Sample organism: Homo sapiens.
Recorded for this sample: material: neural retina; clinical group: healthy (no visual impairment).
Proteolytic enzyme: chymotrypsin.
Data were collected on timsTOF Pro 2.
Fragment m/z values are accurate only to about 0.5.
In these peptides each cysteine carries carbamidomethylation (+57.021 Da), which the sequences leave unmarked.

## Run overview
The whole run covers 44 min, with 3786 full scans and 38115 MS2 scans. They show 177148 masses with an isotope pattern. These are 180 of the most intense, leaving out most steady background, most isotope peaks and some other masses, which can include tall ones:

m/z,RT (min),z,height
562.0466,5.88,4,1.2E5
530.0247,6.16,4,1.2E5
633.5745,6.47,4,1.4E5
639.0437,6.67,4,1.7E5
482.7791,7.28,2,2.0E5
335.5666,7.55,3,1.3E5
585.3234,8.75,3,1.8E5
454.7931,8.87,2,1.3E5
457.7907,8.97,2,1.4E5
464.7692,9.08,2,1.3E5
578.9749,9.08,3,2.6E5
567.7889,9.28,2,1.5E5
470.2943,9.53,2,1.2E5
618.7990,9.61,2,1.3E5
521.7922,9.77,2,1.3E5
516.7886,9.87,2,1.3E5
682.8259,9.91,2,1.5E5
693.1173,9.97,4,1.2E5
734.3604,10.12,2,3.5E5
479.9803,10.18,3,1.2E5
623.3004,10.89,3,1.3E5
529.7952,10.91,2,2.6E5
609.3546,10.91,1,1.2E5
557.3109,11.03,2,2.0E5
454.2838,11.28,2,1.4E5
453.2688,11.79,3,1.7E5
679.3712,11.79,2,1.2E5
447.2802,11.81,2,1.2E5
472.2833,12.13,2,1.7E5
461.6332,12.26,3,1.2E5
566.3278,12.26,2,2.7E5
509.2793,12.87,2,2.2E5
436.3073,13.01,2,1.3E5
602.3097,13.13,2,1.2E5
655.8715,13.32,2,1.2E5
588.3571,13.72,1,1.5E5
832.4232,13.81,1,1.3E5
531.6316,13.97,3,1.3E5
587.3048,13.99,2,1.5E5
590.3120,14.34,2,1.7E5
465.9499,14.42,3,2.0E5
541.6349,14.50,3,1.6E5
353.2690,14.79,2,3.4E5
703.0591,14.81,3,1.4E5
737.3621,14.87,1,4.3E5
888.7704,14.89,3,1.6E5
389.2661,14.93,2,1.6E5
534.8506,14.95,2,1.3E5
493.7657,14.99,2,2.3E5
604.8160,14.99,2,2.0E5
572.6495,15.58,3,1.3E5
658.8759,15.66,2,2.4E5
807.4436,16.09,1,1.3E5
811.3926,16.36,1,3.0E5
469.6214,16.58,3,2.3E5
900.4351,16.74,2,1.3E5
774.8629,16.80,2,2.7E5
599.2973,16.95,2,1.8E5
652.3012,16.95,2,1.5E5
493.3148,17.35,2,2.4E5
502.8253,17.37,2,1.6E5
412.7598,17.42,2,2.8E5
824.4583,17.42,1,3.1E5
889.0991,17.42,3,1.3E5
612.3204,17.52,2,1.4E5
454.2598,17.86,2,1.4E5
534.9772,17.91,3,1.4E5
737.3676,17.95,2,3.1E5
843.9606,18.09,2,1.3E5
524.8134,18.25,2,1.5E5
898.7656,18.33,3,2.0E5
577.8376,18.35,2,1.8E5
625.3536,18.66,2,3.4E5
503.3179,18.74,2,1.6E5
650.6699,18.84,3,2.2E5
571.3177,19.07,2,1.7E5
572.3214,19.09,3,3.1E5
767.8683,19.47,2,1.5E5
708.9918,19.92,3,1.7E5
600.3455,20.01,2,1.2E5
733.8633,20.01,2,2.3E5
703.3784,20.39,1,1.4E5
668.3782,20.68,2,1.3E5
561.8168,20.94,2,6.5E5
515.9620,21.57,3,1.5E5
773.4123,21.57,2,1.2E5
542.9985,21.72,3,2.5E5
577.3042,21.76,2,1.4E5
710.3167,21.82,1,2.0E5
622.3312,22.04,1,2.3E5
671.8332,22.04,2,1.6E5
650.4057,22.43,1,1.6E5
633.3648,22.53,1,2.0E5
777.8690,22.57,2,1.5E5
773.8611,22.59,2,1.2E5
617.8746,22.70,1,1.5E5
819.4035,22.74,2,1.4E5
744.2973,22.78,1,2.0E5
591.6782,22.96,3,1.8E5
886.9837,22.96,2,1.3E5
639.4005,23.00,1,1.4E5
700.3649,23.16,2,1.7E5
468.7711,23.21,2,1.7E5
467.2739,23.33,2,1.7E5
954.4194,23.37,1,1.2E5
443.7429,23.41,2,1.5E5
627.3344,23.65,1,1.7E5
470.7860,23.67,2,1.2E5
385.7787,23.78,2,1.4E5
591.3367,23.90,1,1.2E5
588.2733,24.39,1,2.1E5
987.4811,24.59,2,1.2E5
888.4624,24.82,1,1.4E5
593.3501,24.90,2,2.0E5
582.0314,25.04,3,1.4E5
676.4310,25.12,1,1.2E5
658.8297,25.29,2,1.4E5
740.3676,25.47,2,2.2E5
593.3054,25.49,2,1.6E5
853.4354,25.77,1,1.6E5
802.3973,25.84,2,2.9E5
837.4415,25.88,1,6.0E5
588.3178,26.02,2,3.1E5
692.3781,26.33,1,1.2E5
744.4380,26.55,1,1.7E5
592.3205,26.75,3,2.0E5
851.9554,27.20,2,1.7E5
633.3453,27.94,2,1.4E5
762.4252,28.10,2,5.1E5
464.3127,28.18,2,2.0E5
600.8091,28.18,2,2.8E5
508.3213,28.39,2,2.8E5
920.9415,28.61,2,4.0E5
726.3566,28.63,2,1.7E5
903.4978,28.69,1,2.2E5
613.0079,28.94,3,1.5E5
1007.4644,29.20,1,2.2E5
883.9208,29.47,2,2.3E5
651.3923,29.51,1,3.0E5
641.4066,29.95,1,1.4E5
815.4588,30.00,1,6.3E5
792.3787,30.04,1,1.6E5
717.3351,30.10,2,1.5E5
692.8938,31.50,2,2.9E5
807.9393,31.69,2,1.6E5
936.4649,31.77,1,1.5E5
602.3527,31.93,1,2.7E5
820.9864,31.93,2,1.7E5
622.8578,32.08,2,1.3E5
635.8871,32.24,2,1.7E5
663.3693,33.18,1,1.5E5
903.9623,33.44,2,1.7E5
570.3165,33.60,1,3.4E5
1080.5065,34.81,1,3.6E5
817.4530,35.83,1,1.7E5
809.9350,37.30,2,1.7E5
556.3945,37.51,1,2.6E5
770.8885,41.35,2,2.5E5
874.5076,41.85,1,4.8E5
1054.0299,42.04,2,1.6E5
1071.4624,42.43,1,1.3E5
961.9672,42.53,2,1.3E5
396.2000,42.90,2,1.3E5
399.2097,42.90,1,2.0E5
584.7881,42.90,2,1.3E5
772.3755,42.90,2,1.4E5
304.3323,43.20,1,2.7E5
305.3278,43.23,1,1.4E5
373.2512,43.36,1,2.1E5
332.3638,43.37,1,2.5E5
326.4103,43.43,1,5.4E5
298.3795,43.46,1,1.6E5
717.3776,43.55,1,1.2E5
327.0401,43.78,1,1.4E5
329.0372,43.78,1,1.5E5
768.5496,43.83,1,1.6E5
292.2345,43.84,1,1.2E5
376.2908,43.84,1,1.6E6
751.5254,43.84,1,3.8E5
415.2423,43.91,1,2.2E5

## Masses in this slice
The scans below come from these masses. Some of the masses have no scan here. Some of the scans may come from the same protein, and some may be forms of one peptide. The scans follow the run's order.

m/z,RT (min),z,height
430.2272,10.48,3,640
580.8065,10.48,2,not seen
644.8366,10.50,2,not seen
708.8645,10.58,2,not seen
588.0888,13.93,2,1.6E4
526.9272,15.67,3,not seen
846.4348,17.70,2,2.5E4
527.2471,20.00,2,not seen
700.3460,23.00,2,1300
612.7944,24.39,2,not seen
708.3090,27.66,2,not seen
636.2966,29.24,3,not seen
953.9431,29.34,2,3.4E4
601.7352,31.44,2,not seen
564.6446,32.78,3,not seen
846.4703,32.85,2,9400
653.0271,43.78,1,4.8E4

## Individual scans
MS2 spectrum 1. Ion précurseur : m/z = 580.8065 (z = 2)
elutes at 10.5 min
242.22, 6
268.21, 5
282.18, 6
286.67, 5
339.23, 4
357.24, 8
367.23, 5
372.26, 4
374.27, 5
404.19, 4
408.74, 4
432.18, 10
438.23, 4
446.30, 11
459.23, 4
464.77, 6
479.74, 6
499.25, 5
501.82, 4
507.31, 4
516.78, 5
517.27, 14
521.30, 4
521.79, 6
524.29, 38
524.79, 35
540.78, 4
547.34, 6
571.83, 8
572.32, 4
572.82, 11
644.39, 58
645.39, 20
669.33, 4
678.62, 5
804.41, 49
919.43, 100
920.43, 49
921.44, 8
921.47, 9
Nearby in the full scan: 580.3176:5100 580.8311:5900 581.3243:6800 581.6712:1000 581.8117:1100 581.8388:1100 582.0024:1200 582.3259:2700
Proposed peptide: LKDCPTGRIT - secure, 99%
Protein: Recoverin (RCVRN, P35243)
Matched peaks: 446.30: y4+; 547.34: y5+; 644.39: y6+; 804.41: y7+; 919.43: y8+; 524.29: y9++; 242.22: b2+; 357.24: b3+; 517.27: b4+; 372.26: y3-NH3+; 339.23: b3-H2O+; 499.25: b4-H2O+; 571.83: prec-H2O++; 645.39: y6+ iso1; 920.43: y8+ iso1

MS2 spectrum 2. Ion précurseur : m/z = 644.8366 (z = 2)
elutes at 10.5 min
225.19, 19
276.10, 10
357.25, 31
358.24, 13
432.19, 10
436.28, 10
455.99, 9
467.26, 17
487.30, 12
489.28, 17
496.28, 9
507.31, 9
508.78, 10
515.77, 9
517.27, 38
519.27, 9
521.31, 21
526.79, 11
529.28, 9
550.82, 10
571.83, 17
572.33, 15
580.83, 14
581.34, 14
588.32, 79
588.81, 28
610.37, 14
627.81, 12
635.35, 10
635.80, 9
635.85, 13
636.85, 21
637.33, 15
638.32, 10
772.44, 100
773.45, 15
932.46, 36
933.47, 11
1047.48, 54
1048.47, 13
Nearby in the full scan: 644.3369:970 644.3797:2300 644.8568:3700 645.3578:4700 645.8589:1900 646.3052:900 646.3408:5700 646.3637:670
Relative to scan 1, the neutral mass is about 128.06 Da heavier. Recurring here: scan 1's b3+. Moved by the same mass, divided by the ion's charge: that scan's y6+ to 772.44 (y7+ here), y7+ to 932.46 (y8+ here), y8+ to 1047.48 (y9+ here), y9++ to 588.32 (y10++ here).
Proposed peptide: LKDCPTGRITQ - secure, 99%
Protein: Recoverin (RCVRN, P35243)
Matched peaks: 772.44: y7+; 932.46: y8+; 1047.48: y9+; 588.32: y10++; 357.25: b3+; 521.31: b9++; 571.83: b10++; 225.19: b2-NH3+; 489.28: a4+; 517.27: y4+ or b4+; 635.85: prec-H2O++; 773.45: y7+ iso1; 933.47: y8+ iso1; 1048.47: y9+ iso1

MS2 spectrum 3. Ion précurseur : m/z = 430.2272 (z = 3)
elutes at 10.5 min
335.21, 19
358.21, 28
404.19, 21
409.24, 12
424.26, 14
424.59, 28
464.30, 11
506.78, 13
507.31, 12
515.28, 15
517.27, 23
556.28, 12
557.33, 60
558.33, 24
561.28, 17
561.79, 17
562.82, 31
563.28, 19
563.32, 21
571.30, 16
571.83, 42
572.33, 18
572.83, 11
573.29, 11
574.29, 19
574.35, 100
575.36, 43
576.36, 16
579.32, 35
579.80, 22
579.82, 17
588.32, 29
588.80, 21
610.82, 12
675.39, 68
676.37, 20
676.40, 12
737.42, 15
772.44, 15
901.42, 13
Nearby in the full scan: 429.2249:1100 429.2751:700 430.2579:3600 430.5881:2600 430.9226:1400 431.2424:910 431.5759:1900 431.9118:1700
Compared with scan 1, this peptide measures about 128.06 Da heavier. Moved by the same mass, divided by the ion's charge: that scan's y4+ to 574.35 (y5+ here), y5+ to 675.39 (y6+ here), y9++ to 588.32 (y10++ here).
Proposed peptide: LKDCPTGRITQ - secure, 98%
Protein: Recoverin (RCVRN, P35243)
Matched peaks: 574.35: y5+; 675.39: y6+; 588.32: y10++; 358.21: b6++; 571.83: b10++; 579.32: y10-H2O++; 562.82: b10-H2O++; 517.27: b4+ or y4+; 772.44: y7+ or b7+; 424.59: prec-H2O+++; 575.36: y5+ iso1; 676.37: y6+ iso1

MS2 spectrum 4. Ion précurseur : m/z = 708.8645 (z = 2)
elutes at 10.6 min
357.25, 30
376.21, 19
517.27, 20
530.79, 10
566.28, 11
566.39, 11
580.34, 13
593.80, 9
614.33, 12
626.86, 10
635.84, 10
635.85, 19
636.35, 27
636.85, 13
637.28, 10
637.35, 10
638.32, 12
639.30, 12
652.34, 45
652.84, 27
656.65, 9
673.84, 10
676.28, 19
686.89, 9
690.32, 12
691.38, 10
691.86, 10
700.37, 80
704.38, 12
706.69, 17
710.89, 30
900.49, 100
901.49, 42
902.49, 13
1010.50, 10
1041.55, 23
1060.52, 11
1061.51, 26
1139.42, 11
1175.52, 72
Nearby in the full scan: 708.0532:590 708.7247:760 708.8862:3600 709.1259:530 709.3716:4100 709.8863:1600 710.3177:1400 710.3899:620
Against scan 2, this peptide measures about 128.06 Da heavier. Recurring here: that scan's b3+. Shifted by that mass, divided by the ion's charge: scan 2's b10++ to 635.85 (b11++ here), y7+ to 900.49 (y8+ here), y8+ to 1060.52 (y9+ here), y9+ to 1175.52 (y10+ here), y10++ to 652.34 (y11++ here).
Proposed peptide: LKDCPTGRITQQ - secure, 99%
Protein: Recoverin (RCVRN, P35243)
Matched peaks: 376.21: y3+; 900.49: y8+; 1060.52: y9+; 530.79: y9++; 1175.52: y10+; 652.34: y11++; 357.25: b3+; 517.27: b4+; 614.33: b5+; 1041.55: b9+; 635.85: b11++; 901.49: y8+ iso1

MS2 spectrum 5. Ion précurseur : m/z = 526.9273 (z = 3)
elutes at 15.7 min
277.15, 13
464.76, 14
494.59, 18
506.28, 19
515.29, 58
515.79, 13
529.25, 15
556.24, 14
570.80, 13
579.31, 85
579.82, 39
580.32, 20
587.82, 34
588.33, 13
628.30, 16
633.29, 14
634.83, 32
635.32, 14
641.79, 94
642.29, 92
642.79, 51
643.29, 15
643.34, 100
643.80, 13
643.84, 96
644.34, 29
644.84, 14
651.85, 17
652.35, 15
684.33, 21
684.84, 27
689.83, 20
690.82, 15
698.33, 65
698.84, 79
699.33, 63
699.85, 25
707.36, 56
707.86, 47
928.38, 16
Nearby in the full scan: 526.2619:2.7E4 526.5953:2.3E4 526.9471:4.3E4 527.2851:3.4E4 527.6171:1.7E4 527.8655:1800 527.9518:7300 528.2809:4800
Proposed peptide: KDCPTGRITQQQF - secure, 99%
Protein: Recoverin (RCVRN, P35243)
Matched peaks: 588.33: y10++; 928.38: b8+; 464.76: b8++; 515.29: b9++; 579.31: b10++; 643.34: b11++; 707.36: b12++; 277.15: y2-NH3+; 633.29: y5-H2O+; 506.28: b9-H2O++

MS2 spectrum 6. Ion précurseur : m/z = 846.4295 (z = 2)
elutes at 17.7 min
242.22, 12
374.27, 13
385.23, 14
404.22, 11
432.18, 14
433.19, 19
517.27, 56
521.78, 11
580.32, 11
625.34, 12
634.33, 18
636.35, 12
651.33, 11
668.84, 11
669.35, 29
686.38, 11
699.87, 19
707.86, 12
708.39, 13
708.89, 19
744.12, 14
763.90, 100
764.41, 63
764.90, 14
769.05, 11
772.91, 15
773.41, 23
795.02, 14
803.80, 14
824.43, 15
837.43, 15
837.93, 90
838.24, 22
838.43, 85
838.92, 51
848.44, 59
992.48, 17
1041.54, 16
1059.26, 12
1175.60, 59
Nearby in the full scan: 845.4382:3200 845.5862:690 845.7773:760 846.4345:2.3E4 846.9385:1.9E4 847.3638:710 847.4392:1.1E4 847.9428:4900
Compared with scan 5, the neutral mass is about 113.08 Da heavier. Shifted by that mass, divided by the ion's charge: that scan's b8+ to 1041.54 (b9+ here), b11++ to 699.87 (b12++ here), b12++ to 763.90 (b13++ here).
Proposed peptide: LKDCPTGRITQQQF - probable, 90%
Protein: Recoverin (RCVRN, P35243)
Matched peaks: 651.33: y5+; 764.41: y6+; 1175.60: y10+; 242.22: b2+; 517.27: b4+; 1041.54: b9+; 699.87: b12++; 763.90: b13++; 404.22: y3-H2O+; 634.33: y5-NH3+; 837.43: prec-H2O++

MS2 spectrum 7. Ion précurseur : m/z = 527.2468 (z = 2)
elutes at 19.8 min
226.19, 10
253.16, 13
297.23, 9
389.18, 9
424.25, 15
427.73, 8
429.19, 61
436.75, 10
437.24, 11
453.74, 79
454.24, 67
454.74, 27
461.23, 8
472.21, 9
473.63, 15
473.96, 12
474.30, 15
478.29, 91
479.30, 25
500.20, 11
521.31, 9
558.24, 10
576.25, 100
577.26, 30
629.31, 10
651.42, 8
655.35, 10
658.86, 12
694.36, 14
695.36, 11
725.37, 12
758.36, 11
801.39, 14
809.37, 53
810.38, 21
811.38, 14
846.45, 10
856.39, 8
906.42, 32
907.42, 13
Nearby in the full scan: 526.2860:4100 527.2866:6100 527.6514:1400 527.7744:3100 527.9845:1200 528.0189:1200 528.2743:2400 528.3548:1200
Proposed peptide: FPDTDPKAY - secure, 99%
Protein: Recoverin (RCVRN, P35243)
Matched peaks: 253.16: y2+; 478.29: y4+; 297.23: y5++; 694.36: y6+; 809.37: y7+; 906.42: y8+; 453.74: y8++; 461.23: b4+; 576.25: b5+; 801.39: b7+; 436.75: b8++; 558.24: b5-H2O+; 655.35: b6-H2O+; 479.30: y4+ iso1; 577.26: b5+ iso1; 810.38: y7+ iso1; 907.42: y8+ iso1

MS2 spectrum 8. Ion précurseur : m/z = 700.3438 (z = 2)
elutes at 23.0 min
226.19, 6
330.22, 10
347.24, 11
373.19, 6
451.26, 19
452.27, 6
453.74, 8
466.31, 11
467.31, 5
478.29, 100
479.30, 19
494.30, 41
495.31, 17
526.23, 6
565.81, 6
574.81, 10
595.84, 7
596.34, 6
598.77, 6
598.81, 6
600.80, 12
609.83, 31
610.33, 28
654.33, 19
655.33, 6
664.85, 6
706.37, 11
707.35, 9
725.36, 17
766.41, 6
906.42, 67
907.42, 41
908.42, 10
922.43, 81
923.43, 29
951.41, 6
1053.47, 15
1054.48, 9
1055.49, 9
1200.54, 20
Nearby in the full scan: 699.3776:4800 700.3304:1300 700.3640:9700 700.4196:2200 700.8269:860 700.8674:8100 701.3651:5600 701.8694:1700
Relative to scan 7, this peptide measures about 346.19 Da heavier. The peaks in common include that scan's y4+, y8+ and y8++. Shifted by that mass, divided by the ion's charge: scan 7's b5+ to 922.43 (b8+ here), b8++ to 609.83 (b11++ here).
Proposed peptide: AKFFPDTDPKAY - secure, 99%
Protein: Recoverin (RCVRN, P35243)
Matched peaks: 478.29: y4+; 906.42: y8+; 453.74: y8++; 1053.47: y9+; 1200.54: y10+; 600.80: y10++; 664.85: y11++; 347.24: b3+; 494.30: b4+; 706.37: b6+; 922.43: b8+; 609.83: b11++; 330.22: b3-NH3+; 466.31: a4+; 479.30: y4+ iso1; 495.31: b4+ iso1; 907.42: y8+ iso1; 923.43: b8+ iso1; 1054.48: y9+ iso1

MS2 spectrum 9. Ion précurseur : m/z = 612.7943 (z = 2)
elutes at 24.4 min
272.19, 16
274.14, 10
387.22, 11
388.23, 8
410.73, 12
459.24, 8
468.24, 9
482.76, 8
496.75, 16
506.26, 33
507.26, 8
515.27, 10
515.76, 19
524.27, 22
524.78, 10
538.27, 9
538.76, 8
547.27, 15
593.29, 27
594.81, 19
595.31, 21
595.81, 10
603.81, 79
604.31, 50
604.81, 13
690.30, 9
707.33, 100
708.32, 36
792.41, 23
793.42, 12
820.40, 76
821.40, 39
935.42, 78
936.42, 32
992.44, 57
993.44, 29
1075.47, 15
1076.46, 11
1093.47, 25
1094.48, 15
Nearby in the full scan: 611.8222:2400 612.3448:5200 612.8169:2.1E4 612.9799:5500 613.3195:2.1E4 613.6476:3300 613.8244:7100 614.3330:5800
Proposed peptide: RSFDSNLDGTL - secure, 99%
Protein: Recoverin (RCVRN, P35243)
Matched peaks: 506.26: b4+; 593.29: b5+; 707.33: b6+; 820.40: b7+; 410.73: b7++; 935.42: b8+; 468.24: b8++; 992.44: b9+; 496.75: b9++; 1093.47: b10+; 547.27: b10++; 272.19: y3-H2O+; 387.22: y4-H2O+; 690.30: b6-NH3+; 459.24: b8-H2O++; 1075.47: b10-H2O+; 792.41: a7+; 603.81: prec-H2O++; 507.26: b4+ iso1; 708.32: b6+ iso1; 821.40: b7+ iso1; 936.42: b8+ iso1; 993.44: b9+ iso1; 1094.48: b10+ iso1

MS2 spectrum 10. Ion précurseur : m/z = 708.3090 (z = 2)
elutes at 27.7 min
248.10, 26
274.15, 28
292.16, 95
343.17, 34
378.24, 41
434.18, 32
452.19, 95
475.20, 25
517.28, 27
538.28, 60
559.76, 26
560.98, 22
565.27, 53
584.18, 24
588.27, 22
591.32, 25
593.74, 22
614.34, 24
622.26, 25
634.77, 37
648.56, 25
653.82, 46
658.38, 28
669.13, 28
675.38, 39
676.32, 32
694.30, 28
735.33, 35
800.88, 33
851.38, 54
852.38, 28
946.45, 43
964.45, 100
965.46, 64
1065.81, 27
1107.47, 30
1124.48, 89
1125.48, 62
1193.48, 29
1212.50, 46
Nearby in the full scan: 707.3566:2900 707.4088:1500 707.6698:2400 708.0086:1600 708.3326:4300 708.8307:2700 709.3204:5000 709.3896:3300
Proposed peptide: TKFSEEELCSW - secure, 99%
Protein: Recoverin (RCVRN, P35243)
Matched peaks: 292.16: y2+; 452.19: y3+; 565.27: y4+; 694.30: y5+; 851.38: b7+; 964.45: b8+; 1124.48: b9+; 274.15: y2-H2O+; 434.18: y3-H2O+; 946.45: b8-H2O+; 1107.47: b9-NH3+; 1193.48: b10-H2O+; 852.38: b7+ iso1; 965.46: b8+ iso1; 1125.48: b9+ iso1

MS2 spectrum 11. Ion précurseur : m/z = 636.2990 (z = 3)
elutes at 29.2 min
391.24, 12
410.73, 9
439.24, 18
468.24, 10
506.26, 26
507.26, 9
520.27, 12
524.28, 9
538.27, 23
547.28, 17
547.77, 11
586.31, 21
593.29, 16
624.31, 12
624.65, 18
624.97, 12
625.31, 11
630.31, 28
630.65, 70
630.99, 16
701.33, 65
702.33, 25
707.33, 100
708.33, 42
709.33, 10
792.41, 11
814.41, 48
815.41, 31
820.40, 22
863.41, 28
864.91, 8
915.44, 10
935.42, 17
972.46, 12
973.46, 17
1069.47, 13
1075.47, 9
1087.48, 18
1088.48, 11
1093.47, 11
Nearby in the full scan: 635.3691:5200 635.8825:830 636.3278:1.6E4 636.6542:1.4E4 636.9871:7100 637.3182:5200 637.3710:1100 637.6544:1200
Relative to scan 9, the neutral mass is about 682.30 Da heavier. The peaks in common include that scan's b5+, b6+, b7+, b7++, b8+, b8++, b10+ and b10++.
Proposed peptide: RSFDSNLDGTLDFKEY - secure, 99%
Protein: Recoverin (RCVRN, P35243)
Matched peaks: 439.24: y3+; 586.31: y4+; 701.33: y5+; 814.41: y6+; 915.44: y7+; 972.46: y8+; 1087.48: y9+; 391.24: b3+; 506.26: b4+; 593.29: b5+; 707.33: b6+; 820.40: b7+; 410.73: b7++; 935.42: b8+; 468.24: b8++; 1093.47: b10+; 547.28: b10++; 863.41: b15++; 1069.47: y9-H2O+; 1075.47: b10-H2O+; 538.27: b10-H2O++; 792.41: a7+; 630.65: prec-H2O+++; 507.26: b4+ iso1; 702.33: y5+ iso1; 708.33: b6+ iso1; 815.41: y6+ iso1; 1088.48: y9+ iso1

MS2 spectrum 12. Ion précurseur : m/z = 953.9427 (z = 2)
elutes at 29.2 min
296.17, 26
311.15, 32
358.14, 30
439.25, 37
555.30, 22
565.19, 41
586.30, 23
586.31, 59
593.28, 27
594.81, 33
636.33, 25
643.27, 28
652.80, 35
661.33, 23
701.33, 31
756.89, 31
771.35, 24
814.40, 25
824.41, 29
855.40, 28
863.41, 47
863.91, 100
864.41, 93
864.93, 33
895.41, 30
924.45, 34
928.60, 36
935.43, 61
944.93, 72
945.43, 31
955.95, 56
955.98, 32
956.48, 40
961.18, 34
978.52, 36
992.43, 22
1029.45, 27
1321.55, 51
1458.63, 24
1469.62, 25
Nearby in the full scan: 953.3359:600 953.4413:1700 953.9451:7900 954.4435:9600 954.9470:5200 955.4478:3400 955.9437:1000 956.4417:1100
Same neutral mass as scan 11, in a different charge state and at about the same time. Recurring here: scan 11's b5+, b8+, b15++, y3+, y4+, y5+ and y6+.
Proposed peptide: RSFDSNLDGTLDFKEY - secure, 99%
Protein: Recoverin (RCVRN, P35243)
Matched peaks: 311.15: y2+; 439.25: y3+; 586.31: y4+; 701.33: y5+; 814.40: y6+; 593.28: b5+; 935.43: b8+; 992.43: b9+; 1321.55: b12+; 661.33: b12++; 863.41: b15++; 944.93: prec-H2O++

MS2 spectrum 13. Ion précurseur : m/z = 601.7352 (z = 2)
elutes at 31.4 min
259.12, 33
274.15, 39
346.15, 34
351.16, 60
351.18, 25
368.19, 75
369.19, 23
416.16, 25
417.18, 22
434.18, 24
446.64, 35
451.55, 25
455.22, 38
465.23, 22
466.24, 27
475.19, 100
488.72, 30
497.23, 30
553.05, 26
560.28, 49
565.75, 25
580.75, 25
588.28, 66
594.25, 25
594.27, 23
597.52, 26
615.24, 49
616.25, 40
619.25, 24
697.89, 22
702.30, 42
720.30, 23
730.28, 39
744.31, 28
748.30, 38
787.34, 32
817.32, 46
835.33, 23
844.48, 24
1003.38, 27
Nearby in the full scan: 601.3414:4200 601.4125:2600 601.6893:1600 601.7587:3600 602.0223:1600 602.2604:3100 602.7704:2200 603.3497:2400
Proposed peptide: SEEELCSWY - secure, 99%
Protein: Recoverin (RCVRN, P35243)
Matched peaks: 368.19: y2+; 455.22: y3+; 615.24: y4+; 346.15: b3+; 475.19: b4+; 588.28: b5+; 748.30: b6+; 835.33: b7+; 351.18: y2-NH3+; 730.28: b6-H2O+; 817.32: b7-H2O+; 1003.38: b8-H2O+; 720.30: a6+; 369.19: y2+ iso1

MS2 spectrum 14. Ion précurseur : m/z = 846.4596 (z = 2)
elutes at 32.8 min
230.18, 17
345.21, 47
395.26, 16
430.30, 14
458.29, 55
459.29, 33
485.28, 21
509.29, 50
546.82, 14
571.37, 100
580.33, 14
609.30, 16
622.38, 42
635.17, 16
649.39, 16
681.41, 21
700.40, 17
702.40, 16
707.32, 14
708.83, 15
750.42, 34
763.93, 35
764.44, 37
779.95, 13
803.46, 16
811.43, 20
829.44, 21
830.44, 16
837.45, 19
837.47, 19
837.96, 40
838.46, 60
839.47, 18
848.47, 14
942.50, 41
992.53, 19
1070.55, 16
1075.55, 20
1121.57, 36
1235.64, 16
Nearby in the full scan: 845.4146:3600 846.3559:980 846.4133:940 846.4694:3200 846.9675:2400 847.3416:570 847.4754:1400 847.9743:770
Proposed peptide: SKEILEELQLNTKF - secure, 99%
Protein: Recoverin (RCVRN, P35243)
Matched peaks: 395.26: y3+; 509.29: y4+; 622.38: y5+; 750.42: y6+; 992.53: y8+; 1121.57: y9+; 345.21: b3+; 458.29: b4+; 571.37: b5+; 700.40: b6+; 829.44: b7+; 942.50: b8+; 1070.55: b9+; 649.39: b11++; 763.93: b13++; 811.43: b7-H2O+; 430.30: a4+; 837.96: prec-H2O++

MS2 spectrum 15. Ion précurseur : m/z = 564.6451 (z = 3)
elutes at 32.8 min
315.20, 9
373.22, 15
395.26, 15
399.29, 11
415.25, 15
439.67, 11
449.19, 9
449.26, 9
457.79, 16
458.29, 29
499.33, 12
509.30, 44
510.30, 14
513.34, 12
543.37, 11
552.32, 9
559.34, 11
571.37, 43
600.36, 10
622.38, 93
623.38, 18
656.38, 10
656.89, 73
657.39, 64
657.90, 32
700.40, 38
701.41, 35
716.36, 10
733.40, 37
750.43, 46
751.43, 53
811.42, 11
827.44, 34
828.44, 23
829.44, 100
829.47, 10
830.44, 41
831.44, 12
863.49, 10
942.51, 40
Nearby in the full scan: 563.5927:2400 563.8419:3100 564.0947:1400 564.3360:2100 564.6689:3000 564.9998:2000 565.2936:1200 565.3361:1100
The same neutral mass as scan 14, at another charge and at about the same time. The peaks in common include scan 14's b5+, b6+, b7+, b8+, y3+, y4+, y5+ and y6+.
Proposed peptide: SKEILEELQLNTKF - secure, 99%
Protein: Recoverin (RCVRN, P35243)
Matched peaks: 395.26: y3+; 509.30: y4+; 622.38: y5+; 750.43: y6+; 863.49: y7+; 458.29: b4+; 571.37: b5+; 700.40: b6+; 829.44: b7+; 415.25: b7++; 942.51: b8+; 552.32: y9-H2O++; 811.42: b7-H2O+; 543.37: a5+; 510.30: y4+ iso1; 623.38: y5+ iso1

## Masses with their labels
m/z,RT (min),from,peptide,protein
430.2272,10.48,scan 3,LKDCPTGRITQ,RCVRN
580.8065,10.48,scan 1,LKDCPTGRIT,RCVRN
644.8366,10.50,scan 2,LKDCPTGRITQ,RCVRN
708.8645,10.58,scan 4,LKDCPTGRITQQ,RCVRN
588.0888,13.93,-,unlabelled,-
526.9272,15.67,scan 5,KDCPTGRITQQQF,RCVRN
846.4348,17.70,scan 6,LKDCPTGRITQQQF,RCVRN
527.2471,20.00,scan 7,FPDTDPKAY,RCVRN
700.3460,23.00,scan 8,AKFFPDTDPKAY,RCVRN
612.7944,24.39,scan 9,RSFDSNLDGTL,RCVRN
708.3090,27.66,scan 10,TKFSEEELCSW,RCVRN
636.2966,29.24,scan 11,RSFDSNLDGTLDFKEY,RCVRN
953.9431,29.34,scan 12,RSFDSNLDGTLDFKEY,RCVRN
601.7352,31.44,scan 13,SEEELCSWY,RCVRN
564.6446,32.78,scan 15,SKEILEELQLNTKF,RCVRN
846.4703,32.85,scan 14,SKEILEELQLNTKF,RCVRN
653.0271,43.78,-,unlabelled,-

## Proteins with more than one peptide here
- Scans 1, 2, 3, 4, 5, 6, 7, 8, 9, 10, 11, 12, 13, 14 and 15: 12 peptides of Recoverin (RCVRN, P35243). These scans cover residues 10-32, 36-49, 54-65 and 71-86 of its 200 residues.